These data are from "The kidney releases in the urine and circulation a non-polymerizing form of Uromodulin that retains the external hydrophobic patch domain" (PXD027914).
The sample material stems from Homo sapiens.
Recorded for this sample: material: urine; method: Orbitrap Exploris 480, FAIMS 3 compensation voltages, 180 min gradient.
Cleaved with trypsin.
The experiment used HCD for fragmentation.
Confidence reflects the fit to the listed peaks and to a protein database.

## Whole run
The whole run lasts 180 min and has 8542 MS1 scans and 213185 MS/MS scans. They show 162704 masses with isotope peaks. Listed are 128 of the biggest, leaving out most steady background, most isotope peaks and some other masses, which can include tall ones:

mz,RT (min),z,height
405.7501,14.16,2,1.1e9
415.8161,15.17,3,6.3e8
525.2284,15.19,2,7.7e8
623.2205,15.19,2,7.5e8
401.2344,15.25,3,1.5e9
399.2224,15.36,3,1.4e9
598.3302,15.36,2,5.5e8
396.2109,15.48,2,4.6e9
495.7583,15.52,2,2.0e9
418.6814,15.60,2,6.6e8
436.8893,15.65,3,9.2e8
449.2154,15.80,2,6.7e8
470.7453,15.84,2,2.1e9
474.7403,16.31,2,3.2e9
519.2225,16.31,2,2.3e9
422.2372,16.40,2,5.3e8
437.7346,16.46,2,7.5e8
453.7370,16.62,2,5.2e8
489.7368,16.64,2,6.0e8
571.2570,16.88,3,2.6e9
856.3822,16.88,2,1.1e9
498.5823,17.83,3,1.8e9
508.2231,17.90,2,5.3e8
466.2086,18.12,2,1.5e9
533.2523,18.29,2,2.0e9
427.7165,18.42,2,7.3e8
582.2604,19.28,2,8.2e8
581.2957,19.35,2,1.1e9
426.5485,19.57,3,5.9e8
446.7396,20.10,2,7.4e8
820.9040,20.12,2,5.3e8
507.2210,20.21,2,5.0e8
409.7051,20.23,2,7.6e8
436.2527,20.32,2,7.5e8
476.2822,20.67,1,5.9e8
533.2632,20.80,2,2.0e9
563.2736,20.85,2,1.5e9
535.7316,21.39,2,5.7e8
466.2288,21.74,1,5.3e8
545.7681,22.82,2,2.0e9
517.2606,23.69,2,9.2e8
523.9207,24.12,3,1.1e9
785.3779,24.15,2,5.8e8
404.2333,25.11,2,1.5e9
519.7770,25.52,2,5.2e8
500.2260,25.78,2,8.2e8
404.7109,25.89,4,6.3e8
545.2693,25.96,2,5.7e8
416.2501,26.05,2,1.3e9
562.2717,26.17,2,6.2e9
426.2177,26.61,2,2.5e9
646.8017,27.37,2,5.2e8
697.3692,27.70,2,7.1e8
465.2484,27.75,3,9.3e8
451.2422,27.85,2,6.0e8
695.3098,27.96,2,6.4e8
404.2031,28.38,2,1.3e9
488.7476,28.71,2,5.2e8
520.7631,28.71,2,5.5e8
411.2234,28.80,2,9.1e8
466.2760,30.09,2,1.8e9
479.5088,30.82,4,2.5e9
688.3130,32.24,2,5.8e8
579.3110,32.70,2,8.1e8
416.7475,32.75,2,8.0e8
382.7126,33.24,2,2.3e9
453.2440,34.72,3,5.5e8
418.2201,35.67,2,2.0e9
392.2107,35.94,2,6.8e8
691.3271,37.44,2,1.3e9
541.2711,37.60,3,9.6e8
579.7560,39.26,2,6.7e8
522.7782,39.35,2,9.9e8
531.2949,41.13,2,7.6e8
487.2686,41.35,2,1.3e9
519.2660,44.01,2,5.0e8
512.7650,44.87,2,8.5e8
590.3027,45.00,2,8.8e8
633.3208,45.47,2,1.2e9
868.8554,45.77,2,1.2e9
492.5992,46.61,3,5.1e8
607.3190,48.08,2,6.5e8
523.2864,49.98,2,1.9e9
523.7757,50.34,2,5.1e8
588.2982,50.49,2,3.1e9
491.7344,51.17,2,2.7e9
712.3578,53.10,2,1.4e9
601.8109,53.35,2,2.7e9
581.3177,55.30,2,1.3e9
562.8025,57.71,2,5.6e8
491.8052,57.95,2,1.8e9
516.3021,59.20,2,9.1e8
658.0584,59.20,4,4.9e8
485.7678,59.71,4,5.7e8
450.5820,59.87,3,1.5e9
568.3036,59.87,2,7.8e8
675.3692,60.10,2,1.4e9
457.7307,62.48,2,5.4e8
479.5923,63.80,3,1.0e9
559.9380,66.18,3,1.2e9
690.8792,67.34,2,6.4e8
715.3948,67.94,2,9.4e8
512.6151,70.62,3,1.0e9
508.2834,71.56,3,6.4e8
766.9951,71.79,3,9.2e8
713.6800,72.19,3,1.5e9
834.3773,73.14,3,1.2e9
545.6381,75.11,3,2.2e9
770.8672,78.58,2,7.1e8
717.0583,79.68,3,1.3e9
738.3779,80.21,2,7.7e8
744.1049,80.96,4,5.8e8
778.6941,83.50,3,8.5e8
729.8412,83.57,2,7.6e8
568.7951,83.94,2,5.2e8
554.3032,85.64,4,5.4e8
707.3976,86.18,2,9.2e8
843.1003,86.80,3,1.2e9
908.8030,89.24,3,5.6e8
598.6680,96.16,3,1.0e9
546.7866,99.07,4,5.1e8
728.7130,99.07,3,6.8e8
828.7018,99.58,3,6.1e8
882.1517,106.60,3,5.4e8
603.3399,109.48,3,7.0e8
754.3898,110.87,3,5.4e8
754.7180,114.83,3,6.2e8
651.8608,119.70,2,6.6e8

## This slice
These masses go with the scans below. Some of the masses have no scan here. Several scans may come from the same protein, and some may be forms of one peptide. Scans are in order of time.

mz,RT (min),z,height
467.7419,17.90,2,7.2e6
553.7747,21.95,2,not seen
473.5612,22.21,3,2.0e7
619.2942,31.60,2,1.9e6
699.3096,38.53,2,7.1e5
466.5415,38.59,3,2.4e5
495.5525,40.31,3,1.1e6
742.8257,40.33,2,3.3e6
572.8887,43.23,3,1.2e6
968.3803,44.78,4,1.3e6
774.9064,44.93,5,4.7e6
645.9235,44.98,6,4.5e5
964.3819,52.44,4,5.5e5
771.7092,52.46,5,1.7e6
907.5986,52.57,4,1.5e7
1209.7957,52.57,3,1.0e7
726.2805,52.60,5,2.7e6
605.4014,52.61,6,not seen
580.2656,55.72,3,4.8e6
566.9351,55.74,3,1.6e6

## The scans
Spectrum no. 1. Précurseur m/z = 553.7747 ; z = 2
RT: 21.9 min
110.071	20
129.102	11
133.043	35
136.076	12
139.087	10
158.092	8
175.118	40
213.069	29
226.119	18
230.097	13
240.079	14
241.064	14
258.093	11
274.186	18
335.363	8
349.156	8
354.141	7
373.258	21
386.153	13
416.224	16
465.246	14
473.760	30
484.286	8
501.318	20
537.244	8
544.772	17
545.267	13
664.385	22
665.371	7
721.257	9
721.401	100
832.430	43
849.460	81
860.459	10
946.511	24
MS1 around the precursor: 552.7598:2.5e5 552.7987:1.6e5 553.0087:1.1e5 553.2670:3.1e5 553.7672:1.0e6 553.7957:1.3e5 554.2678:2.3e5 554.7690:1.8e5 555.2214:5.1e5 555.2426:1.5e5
Match: C[Carbamidomethyl]PQGYQVVR - 99%
Assignments:
m/z 133.04: a1
m/z 136.08: imm(Y)
m/z 158.09: y1-NH3
m/z 175.12: y1
m/z 226.12: internal PQ
m/z 230.10: a2
m/z 240.08: b2-H2O
m/z 258.09: b2
m/z 274.19: y2
m/z 373.26: y3
m/z 386.15: b3
m/z 465.25: y8-NH3^2+
m/z 473.76: y8^2+
m/z 484.29: y4-NH3
m/z 501.32: y4
m/z 544.77: p-H2O^2+
m/z 545.27: p-NH3^2+
m/z 664.39: y5
m/z 721.40: y6
m/z 832.43: y7-NH3
m/z 849.46: y7
m/z 946.51: y8

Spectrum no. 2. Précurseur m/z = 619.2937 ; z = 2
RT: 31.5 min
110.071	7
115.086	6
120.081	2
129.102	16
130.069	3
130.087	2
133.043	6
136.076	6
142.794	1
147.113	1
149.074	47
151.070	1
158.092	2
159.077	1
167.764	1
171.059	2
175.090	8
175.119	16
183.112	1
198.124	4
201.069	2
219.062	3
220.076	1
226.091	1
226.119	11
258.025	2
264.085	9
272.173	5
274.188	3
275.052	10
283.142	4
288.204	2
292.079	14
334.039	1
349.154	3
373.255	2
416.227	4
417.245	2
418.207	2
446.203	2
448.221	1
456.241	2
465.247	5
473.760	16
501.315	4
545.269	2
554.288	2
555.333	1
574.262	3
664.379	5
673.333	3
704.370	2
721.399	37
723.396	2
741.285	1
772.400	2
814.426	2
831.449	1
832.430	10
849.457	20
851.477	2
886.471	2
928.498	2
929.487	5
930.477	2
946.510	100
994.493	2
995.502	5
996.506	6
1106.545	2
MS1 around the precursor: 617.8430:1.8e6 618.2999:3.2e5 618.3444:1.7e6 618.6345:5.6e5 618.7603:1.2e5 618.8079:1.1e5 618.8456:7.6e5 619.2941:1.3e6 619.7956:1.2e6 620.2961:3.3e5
Against scan 1, this peptide measures about 131.04 Da heavier. Recurring here: that scan's y2, y3, y4, y5, y6, y7, y8 and y8^2+.
Match: MC[Carbamidomethyl]PQGYQVVR - 99%
Assignments:
m/z 133.04: imm(C(cam))
m/z 136.08: imm(Y)
m/z 158.09: y1-NH3
m/z 175.12: y1
m/z 198.12: internal PQ-CO
m/z 226.12: internal PQ
m/z 264.09: a2
m/z 274.19: y2
m/z 283.14: internal PQG
m/z 292.08: b2
m/z 349.15: internal QGY
m/z 373.26: y3
m/z 446.20: internal PQGY
m/z 448.22: internal GYQV
m/z 465.25: y8-NH3^2+
m/z 473.76: y8^2+
m/z 501.32: y4
m/z 574.26: internal PQGYQ
m/z 664.38: y5
m/z 673.33: internal PQGYQV
m/z 704.37: y6-NH3
m/z 721.40: y6
m/z 832.43: y7-NH3
m/z 849.46: y7
m/z 929.49: y8-NH3
m/z 946.51: y8
m/z 1106.55: y9

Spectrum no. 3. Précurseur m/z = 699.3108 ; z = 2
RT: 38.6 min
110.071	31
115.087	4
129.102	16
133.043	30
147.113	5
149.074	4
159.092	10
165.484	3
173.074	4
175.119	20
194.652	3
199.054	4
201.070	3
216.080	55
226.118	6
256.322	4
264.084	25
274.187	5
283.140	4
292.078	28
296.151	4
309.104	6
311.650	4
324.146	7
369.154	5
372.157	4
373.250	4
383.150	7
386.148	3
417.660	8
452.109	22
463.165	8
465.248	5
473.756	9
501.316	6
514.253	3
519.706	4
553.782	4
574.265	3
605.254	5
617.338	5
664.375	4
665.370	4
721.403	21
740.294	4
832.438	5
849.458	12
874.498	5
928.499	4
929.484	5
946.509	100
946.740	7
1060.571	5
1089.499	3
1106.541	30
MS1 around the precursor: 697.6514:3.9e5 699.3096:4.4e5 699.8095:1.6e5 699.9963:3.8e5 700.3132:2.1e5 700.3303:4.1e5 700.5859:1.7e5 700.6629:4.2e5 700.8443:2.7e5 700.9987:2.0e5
Relative to scan 2, this peptide measures about 160.03 Da heavier. The peaks in common include scan 2's y2, y4, y5, y6, y7, y8, y8^2+ and y9. Shifted by that mass: that scan's b2 to 452.11 (b3 here).
Match: C[Carbamidomethyl]MC[Carbamidomethyl]PQGYQVVR - 99%
Assignments:
m/z 133.04: a1
m/z 175.12: y1
m/z 226.12: internal PQ
m/z 264.08: a2
m/z 274.19: y2
m/z 283.14: internal PQG
m/z 292.08: b2
m/z 386.15: internal C[Carbamidomethyl]PQ
m/z 452.11: b3
m/z 465.25: y8-NH3^2+
m/z 473.76: y8^2+
m/z 501.32: y4
m/z 574.27: internal PQGYQ
m/z 664.38: y5
m/z 721.40: y6
m/z 832.44: y7-NH3
m/z 849.46: y7
m/z 929.48: y8-NH3
m/z 946.51: y8
m/z 1106.54: y9

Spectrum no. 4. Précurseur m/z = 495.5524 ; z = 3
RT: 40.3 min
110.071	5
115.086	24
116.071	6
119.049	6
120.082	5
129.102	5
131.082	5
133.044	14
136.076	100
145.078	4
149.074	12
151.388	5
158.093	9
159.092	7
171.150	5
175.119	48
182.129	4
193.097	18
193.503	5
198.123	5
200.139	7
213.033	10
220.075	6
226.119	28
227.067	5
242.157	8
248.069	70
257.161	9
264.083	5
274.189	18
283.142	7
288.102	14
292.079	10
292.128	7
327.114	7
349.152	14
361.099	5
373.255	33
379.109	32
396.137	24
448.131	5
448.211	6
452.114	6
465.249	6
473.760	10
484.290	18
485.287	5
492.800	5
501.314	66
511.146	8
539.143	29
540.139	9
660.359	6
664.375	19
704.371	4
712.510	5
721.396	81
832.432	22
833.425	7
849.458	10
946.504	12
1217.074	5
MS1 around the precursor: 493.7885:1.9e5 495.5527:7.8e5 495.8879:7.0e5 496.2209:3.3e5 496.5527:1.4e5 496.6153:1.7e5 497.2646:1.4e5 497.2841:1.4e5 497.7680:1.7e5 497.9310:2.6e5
Against scan 3, the neutral mass is about 87.03 Da heavier. Recurring here: that scan's y1, y2, y4, y5, y6, y7, y8 and y8^2+. Moved by the same mass: that scan's b2 to 379.11 (b3 here), b3 to 539.14 (b4 here).
Match: SC[Carbamidomethyl]MC[Carbamidomethyl]PQGYQVVR - 99%
Assignments:
m/z 133.04: imm(C(cam))
m/z 136.08: imm(Y)
m/z 158.09: y1-NH3
m/z 175.12: y1
m/z 198.12: internal PQ-CO
m/z 220.08: a2
m/z 226.12: internal PQ
m/z 248.07: b2
m/z 257.16: y2-NH3
m/z 264.08: internal C[Carbamidomethyl]M-CO
m/z 274.19: y2
m/z 283.14: internal PQG
m/z 292.08: internal C[Carbamidomethyl]M
m/z 292.13: internal YQ
m/z 349.15: internal QGY
m/z 361.10: b3-H2O
m/z 373.26: y3
m/z 379.11: b3
m/z 465.25: y8-NH3^2+
m/z 473.76: y8^2+
m/z 484.29: y4-NH3
m/z 501.31: y4
m/z 511.15: a4
m/z 539.14: b4
m/z 664.38: y5
m/z 704.37: y6-NH3
m/z 721.40: y6
m/z 832.43: y7-NH3
m/z 849.46: y7
m/z 946.50: y8

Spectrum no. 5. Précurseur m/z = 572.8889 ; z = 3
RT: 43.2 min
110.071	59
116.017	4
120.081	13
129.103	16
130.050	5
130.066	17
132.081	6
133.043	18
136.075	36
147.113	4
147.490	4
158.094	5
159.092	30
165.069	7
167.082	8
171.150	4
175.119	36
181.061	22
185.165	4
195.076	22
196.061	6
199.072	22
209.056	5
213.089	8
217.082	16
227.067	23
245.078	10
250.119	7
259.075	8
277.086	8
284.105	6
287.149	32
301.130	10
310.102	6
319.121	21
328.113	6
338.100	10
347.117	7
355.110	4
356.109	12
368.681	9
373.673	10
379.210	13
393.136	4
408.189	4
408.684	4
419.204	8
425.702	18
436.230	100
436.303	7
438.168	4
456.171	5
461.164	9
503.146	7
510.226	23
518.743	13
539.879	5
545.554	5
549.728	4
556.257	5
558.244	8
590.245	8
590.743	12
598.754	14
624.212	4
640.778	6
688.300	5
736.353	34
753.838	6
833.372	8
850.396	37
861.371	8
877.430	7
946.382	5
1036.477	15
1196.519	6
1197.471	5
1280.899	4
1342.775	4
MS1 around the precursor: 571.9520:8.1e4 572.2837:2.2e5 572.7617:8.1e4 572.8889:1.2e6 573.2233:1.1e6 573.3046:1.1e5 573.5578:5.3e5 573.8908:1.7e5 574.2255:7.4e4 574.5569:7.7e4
Match: EDEM[Oxidation]C[Carbamidomethyl]WNYHGGFR - 99%
Assignments:
m/z 110.07: imm(H)
m/z 120.08: imm(F)
m/z 133.04: imm(C(cam))
m/z 136.08: imm(Y)
m/z 158.09: y1-NH3
m/z 159.09: imm(W)
m/z 175.12: y1
m/z 217.08: a2
m/z 227.07: b2-H2O
m/z 245.08: b2
m/z 259.08: internal EM[Oxidation]-H2O
m/z 277.09: internal EM[Oxidation]
m/z 287.15: y5^2+
m/z 301.13: internal WN
m/z 319.12: internal C[Carbamidomethyl]W-CO
m/z 347.12: internal C[Carbamidomethyl]W
m/z 356.11: b3-H2O
m/z 368.68: y6^2+
m/z 379.21: y3
m/z 419.20: y4-NH3
m/z 425.70: y7^2+
m/z 436.23: y4
m/z 461.16: internal C[Carbamidomethyl]WN
m/z 503.15: b4-H2O
m/z 510.23: y8-NH3^2+
m/z 518.74: y8^2+
m/z 590.25: y9-NH3^2+
m/z 598.75: y9^2+
m/z 736.35: y6
m/z 833.37: y7-NH3
m/z 850.40: y7
m/z 1036.48: y8
m/z 1196.52: y9

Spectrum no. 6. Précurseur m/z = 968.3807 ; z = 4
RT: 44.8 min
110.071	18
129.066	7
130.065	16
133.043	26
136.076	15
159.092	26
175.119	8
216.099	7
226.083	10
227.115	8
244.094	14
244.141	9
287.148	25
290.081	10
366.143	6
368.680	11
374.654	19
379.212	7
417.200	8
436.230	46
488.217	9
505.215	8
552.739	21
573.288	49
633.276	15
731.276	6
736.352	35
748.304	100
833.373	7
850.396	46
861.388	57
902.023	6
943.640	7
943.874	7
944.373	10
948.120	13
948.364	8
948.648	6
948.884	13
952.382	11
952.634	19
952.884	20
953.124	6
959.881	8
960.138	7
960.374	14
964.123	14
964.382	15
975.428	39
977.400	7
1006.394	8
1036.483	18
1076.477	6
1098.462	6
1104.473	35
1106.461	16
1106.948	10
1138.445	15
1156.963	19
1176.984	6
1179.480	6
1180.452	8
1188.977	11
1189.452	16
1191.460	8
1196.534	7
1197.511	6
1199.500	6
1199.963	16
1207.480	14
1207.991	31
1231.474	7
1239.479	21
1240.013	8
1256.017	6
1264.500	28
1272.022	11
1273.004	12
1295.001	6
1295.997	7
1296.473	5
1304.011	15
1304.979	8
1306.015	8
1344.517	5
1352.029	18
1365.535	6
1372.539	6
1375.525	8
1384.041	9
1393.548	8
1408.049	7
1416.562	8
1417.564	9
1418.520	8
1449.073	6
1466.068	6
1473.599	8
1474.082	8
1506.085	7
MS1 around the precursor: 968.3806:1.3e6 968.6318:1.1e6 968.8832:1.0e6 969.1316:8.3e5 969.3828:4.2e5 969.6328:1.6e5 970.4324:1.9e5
Against scan 5, the neutral mass is about 2153.85 Da heavier. Recurring here: scan 5's y1, y3, y4, y5^2+, y6, y6^2+, y7 and y8.
Match: SRTC[Carbamidomethyl]QDINEC[Carbamidomethyl]ETTNEC[Carbamidomethyl]REDEM[Oxidation]C[Carbamidomethyl]WNYHGGFR - 99%
Assignments:
m/z 110.07: imm(H)
m/z 133.04: imm(C(cam))
m/z 136.08: imm(Y)
m/z 159.09: imm(W)
m/z 175.12: y1
m/z 216.10: internal TN
m/z 227.12: b2-NH3
m/z 244.09: internal QD
m/z 244.14: b2
m/z 287.15: y5^2+
m/z 290.08: internal EC[Carbamidomethyl]
m/z 366.14: b6-NH3^2+
m/z 368.68: y6^2+
m/z 374.65: b6^2+
m/z 379.21: y3
m/z 436.23: y4
m/z 488.22: b8^2+
m/z 505.22: b4
m/z 552.74: b9^2+
m/z 573.29: y5
m/z 633.28: b5
m/z 731.28: b6-NH3
m/z 736.35: y6
m/z 748.30: b6
m/z 833.37: y7-NH3
m/z 850.40: y7
m/z 861.39: b7
m/z 952.38: p-CH4SO^4+
m/z 952.63: p-CH4SO^4+ 13C
m/z 952.88: p-CH4SO^4+ 13C2
m/z 964.12: p-NH3^4+
m/z 964.38: p-NH3^4+ 13C
m/z 975.43: b8
m/z 1036.48: y8
m/z 1076.48: a9
m/z 1104.47: b9
m/z 1138.45: y17^2+
m/z 1156.96: y18-CH4SO^2+
m/z 1179.48: y9-NH3
m/z 1180.45: y18-NH3^2+
m/z 1188.98: y18^2+
m/z 1191.46: b19-NH3^2+
m/z 1199.96: b19^2+
m/z 1207.48: y19-CH4SO^2+
m/z 1207.99: y19-CH4SO^2+ 13C
m/z 1239.48: y19^2+
m/z 1264.50: b10
m/z 1295.00: y20-H2O^2+
m/z 1304.01: y20^2+
m/z 1352.03: y21-CH4SO^2+
m/z 1375.53: b11-H2O
m/z 1384.04: y21^2+
m/z 1393.55: b11

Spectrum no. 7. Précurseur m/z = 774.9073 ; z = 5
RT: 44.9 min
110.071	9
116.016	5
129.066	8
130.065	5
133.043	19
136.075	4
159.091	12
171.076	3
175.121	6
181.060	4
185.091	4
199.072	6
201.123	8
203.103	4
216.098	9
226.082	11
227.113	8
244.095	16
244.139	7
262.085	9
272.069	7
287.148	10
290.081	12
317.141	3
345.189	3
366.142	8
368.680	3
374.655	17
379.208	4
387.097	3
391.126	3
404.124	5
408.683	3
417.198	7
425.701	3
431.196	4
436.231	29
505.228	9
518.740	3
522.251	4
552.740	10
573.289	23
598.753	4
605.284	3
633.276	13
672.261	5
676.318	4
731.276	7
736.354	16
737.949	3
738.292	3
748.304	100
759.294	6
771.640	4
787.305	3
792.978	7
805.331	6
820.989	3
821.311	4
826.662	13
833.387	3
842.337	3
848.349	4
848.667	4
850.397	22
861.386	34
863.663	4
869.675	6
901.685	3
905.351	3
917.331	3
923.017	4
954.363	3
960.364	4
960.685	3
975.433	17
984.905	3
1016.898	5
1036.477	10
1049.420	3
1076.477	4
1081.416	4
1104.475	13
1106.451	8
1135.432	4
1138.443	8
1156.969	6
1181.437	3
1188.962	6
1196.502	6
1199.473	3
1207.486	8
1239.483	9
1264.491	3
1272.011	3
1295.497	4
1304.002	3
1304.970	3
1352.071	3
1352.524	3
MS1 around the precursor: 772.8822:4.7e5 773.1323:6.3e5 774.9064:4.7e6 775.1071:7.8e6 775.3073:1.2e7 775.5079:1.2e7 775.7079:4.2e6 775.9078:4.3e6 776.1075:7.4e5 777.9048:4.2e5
The same neutral mass as scan 6, at another charge and at about the same time. The peaks in common include scan 6's y6, y6^2+, y7, y8, y17^2+, y18^2+, y19^2+ and y20^2+.
Match: SRTC[Carbamidomethyl]QDINEC[Carbamidomethyl]ETTNEC[Carbamidomethyl]REDEM[Oxidation]C[Carbamidomethyl]WNYHGGFR - 99%
Assignments:
m/z 110.07: imm(H)
m/z 133.04: imm(C(cam))
m/z 136.08: imm(Y)
m/z 159.09: imm(W)
m/z 175.12: y1
m/z 185.09: internal TT-H2O
m/z 203.10: internal TT
m/z 216.10: internal TN
m/z 227.11: b2-NH3
m/z 244.10: internal QD
m/z 244.14: b2
m/z 262.09: internal TC[Carbamidomethyl]
m/z 272.07: internal EC[Carbamidomethyl]-H2O
m/z 287.15: y5^2+
m/z 290.08: internal EC[Carbamidomethyl]
m/z 317.14: b5^2+
m/z 345.19: b3
m/z 366.14: b6-NH3^2+
m/z 368.68: y6^2+
m/z 374.66: b6^2+
m/z 379.21: y3
m/z 391.13: internal C[Carbamidomethyl]ET
m/z 404.12: internal C[Carbamidomethyl]QD
m/z 425.70: y7^2+
m/z 431.20: b7^2+
m/z 436.23: y4
m/z 518.74: y8^2+
m/z 552.74: b9^2+
m/z 573.29: y5
m/z 598.75: y9^2+
m/z 605.28: a5
m/z 633.28: b5
m/z 731.28: b6-NH3
m/z 736.35: y6
m/z 748.30: b6
m/z 759.29: y17^3+
m/z 792.98: y18^3+
m/z 826.66: y19^3+
m/z 833.39: a7
m/z 850.40: y7
m/z 861.39: b7
m/z 869.68: y20^3+
m/z 923.02: y21^3+
m/z 975.43: b8
m/z 1016.90: y15^2+
m/z 1036.48: y8
m/z 1049.42: y16-CH4SO^2+
m/z 1076.48: a9
m/z 1081.42: y16^2+
m/z 1104.48: b9
m/z 1138.44: y17^2+
m/z 1156.97: y18-CH4SO^2+
m/z 1188.96: y18^2+
m/z 1196.50: y9
m/z 1207.49: y19-CH4SO^2+
m/z 1239.48: y19^2+
m/z 1264.49: b10
m/z 1272.01: y20-CH4SO^2+
m/z 1295.50: y20-NH3^2+
m/z 1304.00: y20^2+

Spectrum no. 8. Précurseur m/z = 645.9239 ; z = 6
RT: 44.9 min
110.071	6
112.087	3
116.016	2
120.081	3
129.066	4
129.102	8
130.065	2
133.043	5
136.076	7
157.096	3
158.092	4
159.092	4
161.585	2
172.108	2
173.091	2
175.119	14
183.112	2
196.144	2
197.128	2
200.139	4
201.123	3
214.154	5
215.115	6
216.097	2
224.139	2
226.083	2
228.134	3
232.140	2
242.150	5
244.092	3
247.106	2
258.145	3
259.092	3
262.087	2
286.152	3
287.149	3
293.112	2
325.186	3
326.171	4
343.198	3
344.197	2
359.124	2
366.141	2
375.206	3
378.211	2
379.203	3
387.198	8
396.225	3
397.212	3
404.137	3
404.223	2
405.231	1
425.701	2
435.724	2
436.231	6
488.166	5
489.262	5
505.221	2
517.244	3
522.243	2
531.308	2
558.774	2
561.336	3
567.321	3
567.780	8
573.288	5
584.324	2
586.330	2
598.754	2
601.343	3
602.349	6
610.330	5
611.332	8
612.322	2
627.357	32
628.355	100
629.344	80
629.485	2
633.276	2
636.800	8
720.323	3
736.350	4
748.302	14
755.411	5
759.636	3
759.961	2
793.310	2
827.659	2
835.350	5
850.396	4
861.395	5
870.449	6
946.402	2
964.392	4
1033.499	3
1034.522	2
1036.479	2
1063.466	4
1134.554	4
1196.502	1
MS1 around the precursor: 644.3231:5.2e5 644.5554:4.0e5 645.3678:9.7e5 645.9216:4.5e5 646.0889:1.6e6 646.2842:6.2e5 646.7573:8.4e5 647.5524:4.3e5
Same neutral mass as scan 7, at another charge and at about the same time. Recurring here: that scan's y5, y5^2+, y6, y7, y7^2+, y8, y9 and y9^2+.
Match: SRTC[Carbamidomethyl]QDINEC[Carbamidomethyl]ETTNEC[Carbamidomethyl]REDEM[Oxidation]C[Carbamidomethyl]WNYHGGFR - 90%
Assignments:
m/z 110.07: imm(H)
m/z 112.09: imm(R-NH3)
m/z 120.08: imm(F)
m/z 133.04: imm(C(cam))
m/z 136.08: imm(Y)
m/z 158.09: y1-NH3
m/z 159.09: imm(W)
m/z 175.12: y1
m/z 287.15: y5^2+
m/z 366.14: b6-NH3^2+
m/z 379.20: y3
m/z 425.70: y7^2+
m/z 436.23: y4
m/z 505.22: b4
m/z 573.29: y5
m/z 598.75: y9^2+
m/z 633.28: b5
m/z 736.35: y6
m/z 748.30: b6
m/z 850.40: y7
m/z 861.40: b7
m/z 1036.48: y8
m/z 1196.50: y9

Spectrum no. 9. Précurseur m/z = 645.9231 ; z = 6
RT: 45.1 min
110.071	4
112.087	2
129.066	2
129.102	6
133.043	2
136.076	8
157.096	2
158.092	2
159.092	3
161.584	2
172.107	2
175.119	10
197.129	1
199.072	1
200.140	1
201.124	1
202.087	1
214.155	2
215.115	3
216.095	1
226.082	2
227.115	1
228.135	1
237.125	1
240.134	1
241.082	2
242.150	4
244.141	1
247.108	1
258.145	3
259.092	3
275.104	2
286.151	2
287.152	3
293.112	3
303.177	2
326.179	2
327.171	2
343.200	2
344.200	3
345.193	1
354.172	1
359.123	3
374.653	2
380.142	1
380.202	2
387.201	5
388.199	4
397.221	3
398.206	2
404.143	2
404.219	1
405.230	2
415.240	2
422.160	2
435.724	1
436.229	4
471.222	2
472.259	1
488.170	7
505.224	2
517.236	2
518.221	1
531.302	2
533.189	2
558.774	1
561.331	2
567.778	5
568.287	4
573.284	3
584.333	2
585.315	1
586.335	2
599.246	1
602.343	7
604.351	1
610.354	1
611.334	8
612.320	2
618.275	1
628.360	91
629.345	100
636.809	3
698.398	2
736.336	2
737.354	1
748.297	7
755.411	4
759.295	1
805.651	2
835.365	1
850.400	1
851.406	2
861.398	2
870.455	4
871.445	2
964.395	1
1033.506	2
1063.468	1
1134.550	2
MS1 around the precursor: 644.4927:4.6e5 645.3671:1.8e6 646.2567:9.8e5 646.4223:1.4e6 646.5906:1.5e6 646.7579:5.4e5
The same neutral mass as scan 6, at another charge and at about the same time. Shared peaks include that scan's b6, b6^2+, b7, y1, y4, y5, y5^2+ and y7.
Match: SRTC[Carbamidomethyl]QDINEC[Carbamidomethyl]ETTNEC[Carbamidomethyl]REDEM[Oxidation]C[Carbamidomethyl]WNYHGGFR - 90%
Assignments:
m/z 110.07: imm(H)
m/z 112.09: imm(R-NH3)
m/z 133.04: imm(C(cam))
m/z 136.08: imm(Y)
m/z 158.09: y1-NH3
m/z 159.09: imm(W)
m/z 175.12: y1
m/z 227.12: b2-NH3
m/z 244.14: b2
m/z 287.15: y5^2+
m/z 345.19: b3
m/z 374.65: b6^2+
m/z 436.23: y4
m/z 505.22: b4
m/z 573.28: y5
m/z 748.30: b6
m/z 759.30: y17^3+
m/z 850.40: y7
m/z 861.40: b7

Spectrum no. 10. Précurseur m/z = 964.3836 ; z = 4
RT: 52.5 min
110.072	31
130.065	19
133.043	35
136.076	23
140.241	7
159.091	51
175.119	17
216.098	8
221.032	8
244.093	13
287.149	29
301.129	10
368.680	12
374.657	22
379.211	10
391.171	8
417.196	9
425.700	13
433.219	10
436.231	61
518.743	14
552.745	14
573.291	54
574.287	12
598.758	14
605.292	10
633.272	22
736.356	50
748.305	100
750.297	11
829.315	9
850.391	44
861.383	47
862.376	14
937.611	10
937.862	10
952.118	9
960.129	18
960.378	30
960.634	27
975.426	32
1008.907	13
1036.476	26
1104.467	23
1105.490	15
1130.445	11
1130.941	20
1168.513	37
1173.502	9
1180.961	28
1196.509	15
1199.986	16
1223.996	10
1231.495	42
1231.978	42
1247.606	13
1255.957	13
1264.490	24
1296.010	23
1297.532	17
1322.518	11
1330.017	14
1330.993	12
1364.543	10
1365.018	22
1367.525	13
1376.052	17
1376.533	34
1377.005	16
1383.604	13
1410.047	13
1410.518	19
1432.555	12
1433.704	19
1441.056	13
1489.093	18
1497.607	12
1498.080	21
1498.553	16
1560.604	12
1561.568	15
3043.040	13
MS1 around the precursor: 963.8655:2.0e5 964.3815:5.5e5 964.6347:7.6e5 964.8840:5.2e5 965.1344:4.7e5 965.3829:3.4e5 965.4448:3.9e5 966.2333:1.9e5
Against scan 6, this peptide measures about 15.99 Da lighter. The peaks in common include that scan's y3, y4, y5, y5^2+, y6, y6^2+, y7 and y8. Moved by the same mass, divided by the ion's charge: that scan's y17^2+ to 1130.45, y18^2+ to 1180.96, y19^2+ to 1231.50, y20^2+ to 1296.01, y21^2+ to 1376.05.
Match: SRTC[Carbamidomethyl]QDINEC[Carbamidomethyl]ETTNEC[Carbamidomethyl]REDEMC[Carbamidomethyl]WNYHGGFR - 99%
Assignments:
m/z 110.07: imm(H)
m/z 133.04: imm(C(cam))
m/z 136.08: imm(Y)
m/z 159.09: imm(W)
m/z 175.12: y1
m/z 216.10: internal TN
m/z 244.09: internal QD
m/z 287.15: y5^2+
m/z 301.13: internal WN
m/z 368.68: y6^2+
m/z 374.66: b6^2+
m/z 379.21: y3
m/z 417.20: y7-NH3^2+
m/z 425.70: y7^2+
m/z 436.23: y4
m/z 518.74: y8^2+
m/z 552.75: b9^2+
m/z 573.29: y5
m/z 598.76: y9^2+
m/z 633.27: b5
m/z 736.36: y6
m/z 748.31: b6
m/z 850.39: y7
m/z 861.38: b7
m/z 960.13: p-NH3^4+
m/z 960.38: p-NH3^4+ 13C
m/z 960.63: p-NH3^4+ 13C2
m/z 975.43: b8
m/z 1008.91: y15^2+
m/z 1036.48: y8
m/z 1104.47: b9
m/z 1130.45: y17^2+
m/z 1130.94: y17^2+ 13C
m/z 1180.96: y18^2+
m/z 1196.51: y9
m/z 1199.99: b19^2+
m/z 1231.50: y19^2+
m/z 1255.96: b20-NH3^2+
m/z 1264.49: b10
m/z 1296.01: y20^2+
m/z 1330.02: b21^2+
m/z 1367.53: y21-NH3^2+
m/z 1376.05: y21^2+
m/z 1376.53: b11-NH3
m/z 1410.05: b22^2+

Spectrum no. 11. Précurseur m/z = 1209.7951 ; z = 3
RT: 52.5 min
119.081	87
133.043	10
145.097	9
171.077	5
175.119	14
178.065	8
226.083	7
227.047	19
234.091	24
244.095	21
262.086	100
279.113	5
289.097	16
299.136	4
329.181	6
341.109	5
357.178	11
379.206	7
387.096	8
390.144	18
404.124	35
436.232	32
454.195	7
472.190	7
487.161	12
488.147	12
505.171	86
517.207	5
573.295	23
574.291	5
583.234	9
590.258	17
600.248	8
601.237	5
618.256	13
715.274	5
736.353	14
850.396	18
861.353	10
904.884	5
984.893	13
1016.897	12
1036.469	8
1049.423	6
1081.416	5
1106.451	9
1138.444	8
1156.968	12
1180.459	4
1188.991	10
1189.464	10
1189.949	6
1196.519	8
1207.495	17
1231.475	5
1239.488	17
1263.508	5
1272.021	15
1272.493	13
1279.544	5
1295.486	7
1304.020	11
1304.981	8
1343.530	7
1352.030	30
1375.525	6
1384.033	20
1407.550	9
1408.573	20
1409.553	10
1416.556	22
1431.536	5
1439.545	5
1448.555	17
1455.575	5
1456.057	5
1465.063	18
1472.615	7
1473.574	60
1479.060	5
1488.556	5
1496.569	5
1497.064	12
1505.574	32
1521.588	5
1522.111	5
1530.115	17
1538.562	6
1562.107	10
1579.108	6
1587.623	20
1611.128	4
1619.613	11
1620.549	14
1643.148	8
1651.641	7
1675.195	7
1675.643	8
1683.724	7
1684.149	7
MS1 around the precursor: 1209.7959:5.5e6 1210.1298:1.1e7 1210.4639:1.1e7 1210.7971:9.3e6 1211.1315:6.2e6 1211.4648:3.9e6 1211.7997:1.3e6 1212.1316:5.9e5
Relative to scan 6, the neutral mass is about 243.13 Da lighter. The peaks in common include scan 6's y5, y6, y7, y8, y17^2+, y19^2+, y20^2+ and y21^2+. Moved by the same mass: that scan's b4 to 262.09 (b2 here), b5 to 390.14 (b3 here), b6 to 505.17 (b4 here), b7 to 618.26 (b5 here), b9 to 861.35 (b7 here).
Match: TC[Carbamidomethyl]QDINEC[Carbamidomethyl]ETTNEC[Carbamidomethyl]REDEM[Oxidation]C[Carbamidomethyl]WNYHGGFR - 99%
Assignments:
m/z 133.04: imm(C(cam))
m/z 175.12: y1
m/z 234.09: a2
m/z 244.10: internal QD
m/z 262.09: b2
m/z 289.10: internal C[Carbamidomethyl]Q
m/z 357.18: internal QDI
m/z 379.21: y3
m/z 390.14: b3
m/z 404.12: internal C[Carbamidomethyl]QD
m/z 436.23: y4
m/z 487.16: b4-H2O
m/z 488.15: b4-NH3
m/z 505.17: b4
m/z 517.21: internal C[Carbamidomethyl]QDI
m/z 573.30: y5
m/z 590.26: a5
m/z 600.25: b5-H2O
m/z 601.24: b5-NH3
m/z 618.26: b5
m/z 715.27: b6-NH3
m/z 736.35: y6
m/z 850.40: y7
m/z 861.35: b7
m/z 984.89: y15-CH4SO^2+
m/z 1016.90: y15^2+
m/z 1036.47: y8
m/z 1049.42: y16-CH4SO^2+
m/z 1081.42: y16^2+
m/z 1138.44: y17^2+
m/z 1180.46: y18-NH3^2+
m/z 1196.52: y9
m/z 1207.50: y19-CH4SO^2+
m/z 1239.49: y19^2+
m/z 1279.54: y10-CH4SO
m/z 1295.49: y20-NH3^2+
m/z 1304.02: y20^2+
m/z 1343.53: y10
m/z 1352.03: y21-CH4SO^2+
m/z 1375.53: y21-NH3^2+
m/z 1384.03: y21^2+
m/z 1416.56: y22-CH4SO^2+
m/z 1439.55: y22-H2O^2+
m/z 1448.56: y22^2+
m/z 1455.58: y11-NH3
m/z 1473.57: y23-CH4SO^2+
m/z 1496.57: y23-H2O^2+
m/z 1497.06: y23-NH3^2+
m/z 1505.57: y23^2+
m/z 1530.12: y24-CH4SO^2+
m/z 1562.11: y24^2+
m/z 1587.62: y12
m/z 1611.13: y25-NH3^2+
m/z 1619.61: y25^2+

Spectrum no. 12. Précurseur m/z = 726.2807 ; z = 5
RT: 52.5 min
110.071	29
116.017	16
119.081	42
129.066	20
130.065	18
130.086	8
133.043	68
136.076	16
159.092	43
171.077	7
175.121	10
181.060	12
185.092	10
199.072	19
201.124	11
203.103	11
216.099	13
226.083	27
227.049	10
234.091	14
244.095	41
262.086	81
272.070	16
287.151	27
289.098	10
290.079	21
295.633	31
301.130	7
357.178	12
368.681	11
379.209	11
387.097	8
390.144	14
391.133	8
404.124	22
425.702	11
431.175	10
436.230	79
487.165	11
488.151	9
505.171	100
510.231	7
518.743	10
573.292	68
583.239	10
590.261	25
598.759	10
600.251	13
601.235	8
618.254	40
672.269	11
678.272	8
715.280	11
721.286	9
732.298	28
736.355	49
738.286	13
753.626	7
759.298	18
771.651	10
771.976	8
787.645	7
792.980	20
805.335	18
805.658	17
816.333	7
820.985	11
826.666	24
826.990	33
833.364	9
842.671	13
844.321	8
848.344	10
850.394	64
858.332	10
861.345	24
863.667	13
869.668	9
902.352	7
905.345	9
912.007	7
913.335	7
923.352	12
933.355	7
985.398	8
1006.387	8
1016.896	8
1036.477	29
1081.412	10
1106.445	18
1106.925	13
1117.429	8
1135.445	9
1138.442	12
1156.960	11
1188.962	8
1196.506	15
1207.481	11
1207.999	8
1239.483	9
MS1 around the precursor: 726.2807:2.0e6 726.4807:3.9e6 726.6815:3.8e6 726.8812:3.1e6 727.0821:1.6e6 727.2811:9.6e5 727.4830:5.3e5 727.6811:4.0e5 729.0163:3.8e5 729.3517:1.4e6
The same neutral mass as scan 11, at another charge and at about the same time. Shared peaks include that scan's y6, y7, y8, y9, y15^2+, y16^2+, y17^2+ and y19^2+.
Match: TC[Carbamidomethyl]QDINEC[Carbamidomethyl]ETTNEC[Carbamidomethyl]REDEM[Oxidation]C[Carbamidomethyl]WNYHGGFR - 99%
Assignments:
m/z 110.07: imm(H)
m/z 133.04: imm(C(cam))
m/z 136.08: imm(Y)
m/z 159.09: imm(W)
m/z 175.12: y1
m/z 185.09: internal TT-H2O
m/z 203.10: internal TT
m/z 216.10: internal TN
m/z 234.09: a2
m/z 244.10: internal QD
m/z 262.09: b2
m/z 272.07: internal EC[Carbamidomethyl]-H2O
m/z 287.15: y5^2+
m/z 289.10: internal C[Carbamidomethyl]Q
m/z 290.08: internal EC[Carbamidomethyl]
m/z 301.13: internal WN
m/z 357.18: internal QDI
m/z 368.68: y6^2+
m/z 379.21: y3
m/z 390.14: b3
m/z 404.12: internal C[Carbamidomethyl]QD
m/z 425.70: y7^2+
m/z 436.23: y4
m/z 487.17: b4-H2O
m/z 488.15: b4-NH3
m/z 505.17: b4
m/z 510.23: y8-NH3^2+
m/z 518.74: y8^2+
m/z 573.29: y5
m/z 590.26: a5
m/z 598.76: y9^2+
m/z 600.25: b5-H2O
m/z 601.24: b5-NH3
m/z 618.25: b5
m/z 672.27: y10^2+
m/z 678.27: y15^3+
m/z 715.28: b6-NH3
m/z 721.29: y16^3+
m/z 732.30: b6
m/z 736.36: y6
m/z 759.30: y17^3+
m/z 792.98: y18^3+
m/z 826.67: y19^3+
m/z 833.36: y7-NH3
m/z 844.32: b7-NH3
m/z 850.39: y7
m/z 861.35: b7
m/z 869.67: y20^3+
m/z 1016.90: y15^2+
m/z 1036.48: y8
m/z 1081.41: y16^2+
m/z 1106.45: y17-CH4SO^2+
m/z 1138.44: y17^2+
m/z 1156.96: y18-CH4SO^2+
m/z 1188.96: y18^2+
m/z 1196.51: y9
m/z 1239.48: y19^2+

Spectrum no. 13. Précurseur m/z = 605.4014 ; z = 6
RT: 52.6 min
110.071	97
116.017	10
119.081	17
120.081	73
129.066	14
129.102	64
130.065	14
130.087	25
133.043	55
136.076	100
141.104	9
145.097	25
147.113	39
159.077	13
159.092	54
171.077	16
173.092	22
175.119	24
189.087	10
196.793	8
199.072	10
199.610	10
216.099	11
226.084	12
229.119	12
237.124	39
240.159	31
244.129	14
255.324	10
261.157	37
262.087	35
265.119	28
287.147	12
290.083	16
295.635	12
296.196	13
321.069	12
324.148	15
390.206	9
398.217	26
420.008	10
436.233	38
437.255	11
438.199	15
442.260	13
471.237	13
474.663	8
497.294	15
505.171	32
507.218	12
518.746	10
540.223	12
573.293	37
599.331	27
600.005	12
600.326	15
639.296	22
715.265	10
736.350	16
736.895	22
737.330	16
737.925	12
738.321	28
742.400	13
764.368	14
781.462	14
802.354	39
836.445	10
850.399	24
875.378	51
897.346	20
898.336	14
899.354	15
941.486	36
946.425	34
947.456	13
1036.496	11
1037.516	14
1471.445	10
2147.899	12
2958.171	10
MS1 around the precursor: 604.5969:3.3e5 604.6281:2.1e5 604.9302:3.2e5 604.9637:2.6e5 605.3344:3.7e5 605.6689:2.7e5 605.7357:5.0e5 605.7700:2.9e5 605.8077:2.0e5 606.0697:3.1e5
The same neutral mass as scan 11, at another charge and at about the same time. Recurring here: scan 11's b2, b4, y1, y4, y5, y6 and y7.
Match: TC[Carbamidomethyl]QDINEC[Carbamidomethyl]ETTNEC[Carbamidomethyl]REDEM[Oxidation]C[Carbamidomethyl]WNYHGGFR - 90%
Assignments:
m/z 110.07: imm(H)
m/z 120.08: imm(F)
m/z 133.04: imm(C(cam))
m/z 136.08: imm(Y)
m/z 159.09: imm(W)
m/z 175.12: y1
m/z 262.09: b2
m/z 287.15: y5^2+
m/z 436.23: y4
m/z 505.17: b4
m/z 518.75: y8^2+
m/z 573.29: y5
m/z 715.27: b6-NH3
m/z 736.35: y6
m/z 850.40: y7

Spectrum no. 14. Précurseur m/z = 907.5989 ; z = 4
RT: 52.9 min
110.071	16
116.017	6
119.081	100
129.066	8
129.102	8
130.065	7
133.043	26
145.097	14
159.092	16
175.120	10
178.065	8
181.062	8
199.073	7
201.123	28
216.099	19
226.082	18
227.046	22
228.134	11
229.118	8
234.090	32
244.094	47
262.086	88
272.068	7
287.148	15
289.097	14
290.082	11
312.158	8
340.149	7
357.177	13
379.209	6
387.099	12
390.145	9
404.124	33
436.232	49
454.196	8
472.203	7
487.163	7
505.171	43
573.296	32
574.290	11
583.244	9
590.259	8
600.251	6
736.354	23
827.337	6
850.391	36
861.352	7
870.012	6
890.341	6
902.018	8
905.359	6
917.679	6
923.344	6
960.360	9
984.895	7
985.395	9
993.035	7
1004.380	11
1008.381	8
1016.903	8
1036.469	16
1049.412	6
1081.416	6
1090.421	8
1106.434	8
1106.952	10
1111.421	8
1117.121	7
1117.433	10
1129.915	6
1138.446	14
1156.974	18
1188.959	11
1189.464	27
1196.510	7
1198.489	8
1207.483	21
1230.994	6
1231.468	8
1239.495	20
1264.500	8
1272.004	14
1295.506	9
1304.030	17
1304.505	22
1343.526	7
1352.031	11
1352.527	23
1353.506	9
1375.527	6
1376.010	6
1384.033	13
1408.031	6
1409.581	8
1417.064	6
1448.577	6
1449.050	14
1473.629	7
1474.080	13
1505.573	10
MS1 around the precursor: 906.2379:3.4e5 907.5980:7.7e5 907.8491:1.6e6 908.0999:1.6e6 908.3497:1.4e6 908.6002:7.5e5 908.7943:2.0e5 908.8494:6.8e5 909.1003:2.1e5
Same neutral mass as scan 12, at another charge and at about the same time. Recurring here: scan 12's y7, y8, y9, y15^2+, y16^2+, y17^2+, y18^2+ and y19^2+.
Match: TC[Carbamidomethyl]QDINEC[Carbamidomethyl]ETTNEC[Carbamidomethyl]REDEM[Oxidation]C[Carbamidomethyl]WNYHGGFR - 99%
Assignments:
m/z 110.07: imm(H)
m/z 133.04: imm(C(cam))
m/z 159.09: imm(W)
m/z 175.12: y1
m/z 201.12: internal DI-CO
m/z 216.10: internal TN
m/z 228.13: internal IN
m/z 229.12: internal DI
m/z 234.09: a2
m/z 244.09: internal QD
m/z 262.09: b2
m/z 272.07: internal EC[Carbamidomethyl]-H2O
m/z 287.15: y5^2+
m/z 289.10: internal C[Carbamidomethyl]Q
m/z 290.08: internal EC[Carbamidomethyl]
m/z 357.18: internal QDI
m/z 379.21: y3
m/z 390.15: b3
m/z 404.12: internal C[Carbamidomethyl]QD
m/z 436.23: y4
m/z 472.20: internal DINE
m/z 487.16: b4-H2O
m/z 505.17: b4
m/z 573.30: y5
m/z 600.25: b5-H2O
m/z 736.35: y6
m/z 850.39: y7
m/z 861.35: b7
m/z 984.90: y15-CH4SO^2+
m/z 985.40: y15-CH4SO^2+ 13C
m/z 1008.38: y15-NH3^2+
m/z 1016.90: y15^2+
m/z 1036.47: y8
m/z 1081.42: y16^2+
m/z 1129.92: y17-NH3^2+
m/z 1138.45: y17^2+
m/z 1156.97: y18-CH4SO^2+
m/z 1188.96: y18^2+
m/z 1189.46: y18^2+ 13C
m/z 1196.51: y9
m/z 1230.99: y19-NH3^2+
m/z 1239.50: y19^2+
m/z 1272.00: y20-CH4SO^2+
m/z 1295.51: y20-NH3^2+
m/z 1304.03: y20^2+
m/z 1343.53: y10
m/z 1352.03: y21-CH4SO^2+
m/z 1352.53: b11
m/z 1375.53: y21-NH3^2+
m/z 1384.03: y21^2+
m/z 1505.57: y23^2+

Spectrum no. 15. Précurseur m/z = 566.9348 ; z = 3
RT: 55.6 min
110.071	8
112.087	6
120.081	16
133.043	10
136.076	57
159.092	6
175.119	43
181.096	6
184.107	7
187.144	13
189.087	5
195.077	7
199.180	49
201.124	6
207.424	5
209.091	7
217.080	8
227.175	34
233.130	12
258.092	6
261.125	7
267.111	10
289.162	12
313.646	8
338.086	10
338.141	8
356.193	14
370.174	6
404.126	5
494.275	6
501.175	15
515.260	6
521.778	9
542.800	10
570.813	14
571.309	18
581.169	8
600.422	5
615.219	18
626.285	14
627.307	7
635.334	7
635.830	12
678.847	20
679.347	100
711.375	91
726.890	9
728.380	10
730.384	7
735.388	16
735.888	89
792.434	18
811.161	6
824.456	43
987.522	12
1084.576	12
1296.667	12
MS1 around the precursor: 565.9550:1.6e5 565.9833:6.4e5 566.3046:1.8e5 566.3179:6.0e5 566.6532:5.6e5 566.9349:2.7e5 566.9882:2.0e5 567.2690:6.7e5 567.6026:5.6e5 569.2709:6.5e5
Match: NPC[Carbamidomethyl]QDPYILT[Dehydrated]PENR - 85%
Assignments:
m/z 112.09: imm(R-NH3)
m/z 133.04: imm(C(cam))
m/z 136.08: imm(Y)
m/z 175.12: y1
m/z 184.11: a2
m/z 195.08: b2-NH3
m/z 289.16: y2
m/z 356.19: y6^2+
m/z 404.13: internal C[Carbamidomethyl]QD
m/z 494.28: y8^2+
m/z 501.18: internal PC[Carbamidomethyl]QD
m/z 515.26: y4
m/z 542.80: y9^2+
m/z 615.22: b5
m/z 711.38: y6
m/z 824.46: y7
m/z 987.52: y8
m/z 1084.58: y9

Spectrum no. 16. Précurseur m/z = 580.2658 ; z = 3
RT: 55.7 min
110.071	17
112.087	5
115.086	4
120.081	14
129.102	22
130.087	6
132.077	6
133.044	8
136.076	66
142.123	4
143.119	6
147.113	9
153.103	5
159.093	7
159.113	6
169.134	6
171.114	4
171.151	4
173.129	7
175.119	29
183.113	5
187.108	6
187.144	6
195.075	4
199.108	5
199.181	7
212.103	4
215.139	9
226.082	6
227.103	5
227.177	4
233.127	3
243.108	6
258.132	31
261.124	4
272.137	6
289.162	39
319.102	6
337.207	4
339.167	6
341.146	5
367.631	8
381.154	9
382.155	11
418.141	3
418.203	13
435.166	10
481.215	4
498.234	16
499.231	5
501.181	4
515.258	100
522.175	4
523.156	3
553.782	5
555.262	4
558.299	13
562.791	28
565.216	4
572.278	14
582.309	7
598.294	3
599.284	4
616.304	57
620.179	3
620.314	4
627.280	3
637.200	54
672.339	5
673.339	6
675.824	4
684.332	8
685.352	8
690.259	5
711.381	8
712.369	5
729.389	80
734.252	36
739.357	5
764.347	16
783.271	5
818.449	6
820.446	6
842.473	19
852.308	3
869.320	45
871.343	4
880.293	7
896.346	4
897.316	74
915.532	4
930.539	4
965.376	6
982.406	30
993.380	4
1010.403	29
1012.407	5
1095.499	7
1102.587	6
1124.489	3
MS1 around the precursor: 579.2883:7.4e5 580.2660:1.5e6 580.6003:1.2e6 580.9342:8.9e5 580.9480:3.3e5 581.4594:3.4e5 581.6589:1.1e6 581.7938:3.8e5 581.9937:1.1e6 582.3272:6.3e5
Relative to scan 15, the neutral mass is about 39.99 Da heavier. Shared peaks include that scan's y1, y2 and y4.
Match: NPC[Carbamidomethyl]QDPYILTPENR with a sodium ion in place of a proton (+21.982 Da); the site is not settled - 90%
Assignments:
m/z 112.09: imm(R-NH3)
m/z 133.04: imm(C(cam))
m/z 136.08: imm(Y)
m/z 171.11: internal TP-CO
m/z 175.12: y1
m/z 187.14: internal LT-CO
m/z 195.08: b2-NH3
m/z 199.11: internal TP
m/z 199.18: internal IL-CO
m/z 212.10: b2
m/z 215.14: internal LT
m/z 227.10: internal PE
m/z 227.18: internal IL
m/z 233.13: internal PY-CO
m/z 258.13: y4^2+
m/z 261.12: internal PY
m/z 272.14: y2-NH3
m/z 289.16: y2
m/z 341.15: internal PEN
m/z 418.20: y3
m/z 498.23: y4-NH3
m/z 515.26: y4
m/z 523.16: internal PC[Carbamidomethyl]QD[Cation:Na]
m/z 598.29: y5-H2O
m/z 599.28: y5-NH3
m/z 616.30: y5
m/z 620.18: b5-NH3
m/z 637.20: b5
m/z 675.82: y11-NH3^2+
m/z 684.33: y11^2+
m/z 711.38: y6-H2O
m/z 712.37: y6-NH3
m/z 729.39: y6
m/z 734.25: b6
m/z 764.35: y12^2+
m/z 783.27: internal PC[Carbamidomethyl]QD[Cation:Na]PY
m/z 842.47: y7
m/z 869.32: a7
m/z 880.29: b7-NH3
m/z 897.32: b7
m/z 982.41: a8
m/z 993.38: b8-NH3
m/z 1010.40: b8
m/z 1102.59: y9

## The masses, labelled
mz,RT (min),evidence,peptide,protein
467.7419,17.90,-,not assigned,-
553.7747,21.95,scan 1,C[Carbamidomethyl]PQGYQVVR,EFEMP1
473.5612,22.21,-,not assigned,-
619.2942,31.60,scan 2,MC[Carbamidomethyl]PQGYQVVR,EFEMP1
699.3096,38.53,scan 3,C[Carbamidomethyl]MC[Carbamidomethyl]PQGYQVVR,EFEMP1
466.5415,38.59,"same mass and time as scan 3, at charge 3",C[Carbamidomethyl]MC[Carbamidomethyl]PQGYQVVR,EFEMP1
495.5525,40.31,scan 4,SC[Carbamidomethyl]MC[Carbamidomethyl]PQGYQVVR,EFEMP1
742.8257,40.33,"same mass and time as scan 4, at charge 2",SC[Carbamidomethyl]MC[Carbamidomethyl]PQGYQVVR,EFEMP1
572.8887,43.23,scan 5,EDEM[Oxidation]C[Carbamidomethyl]WNYHGGFR,EFEMP1
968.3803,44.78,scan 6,SRTC[Carbamidomethyl]QDINEC[Carbamidomethyl]ETTNEC[Carbamidomethyl]REDEM[Oxidation]C[Carbamidomethyl]WNYHGGFR,EFEMP1
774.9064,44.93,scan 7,SRTC[Carbamidomethyl]QDINEC[Carbamidomethyl]ETTNEC[Carbamidomethyl]REDEM[Oxidation]C[Carbamidomethyl]WNYHGGFR,EFEMP1
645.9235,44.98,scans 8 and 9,SRTC[Carbamidomethyl]QDINEC[Carbamidomethyl]ETTNEC[Carbamidomethyl]REDEM[Oxidation]C[Carbamidomethyl]WNYHGGFR,EFEMP1
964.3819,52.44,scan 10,SRTC[Carbamidomethyl]QDINEC[Carbamidomethyl]ETTNEC[Carbamidomethyl]REDEMC[Carbamidomethyl]WNYHGGFR,EFEMP1
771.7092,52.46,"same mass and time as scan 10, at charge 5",SRTC[Carbamidomethyl]QDINEC[Carbamidomethyl]ETTNEC[Carbamidomethyl]REDEMC[Carbamidomethyl]WNYHGGFR,EFEMP1
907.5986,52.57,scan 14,TC[Carbamidomethyl]QDINEC[Carbamidomethyl]ETTNEC[Carbamidomethyl]REDEM[Oxidation]C[Carbamidomethyl]WNYHGGFR,EFEMP1
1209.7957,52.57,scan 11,TC[Carbamidomethyl]QDINEC[Carbamidomethyl]ETTNEC[Carbamidomethyl]REDEM[Oxidation]C[Carbamidomethyl]WNYHGGFR,EFEMP1
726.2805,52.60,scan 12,TC[Carbamidomethyl]QDINEC[Carbamidomethyl]ETTNEC[Carbamidomethyl]REDEM[Oxidation]C[Carbamidomethyl]WNYHGGFR,EFEMP1
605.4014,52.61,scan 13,TC[Carbamidomethyl]QDINEC[Carbamidomethyl]ETTNEC[Carbamidomethyl]REDEM[Oxidation]C[Carbamidomethyl]WNYHGGFR,EFEMP1
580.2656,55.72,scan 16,"NPC[Carbamidomethyl]QDPYILTPENR, carrying a sodium ion in place of a proton (+21.982 Da) at an undetermined site",EFEMP1
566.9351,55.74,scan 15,NPC[Carbamidomethyl]QDPYILT[Dehydrated]PENR,EFEMP1

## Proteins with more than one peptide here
- Scans 1, 2, 3, 4, 5, 6, 7, 8, 9, 10, 11, 12, 13, 14, 15 and 16: 8 peptides of EGF-containing fibulin-like extracellular matrix protein 1 (EFEMP1, Q12805). These scans cover residues 317-358 and 363-376 of its 493 residues.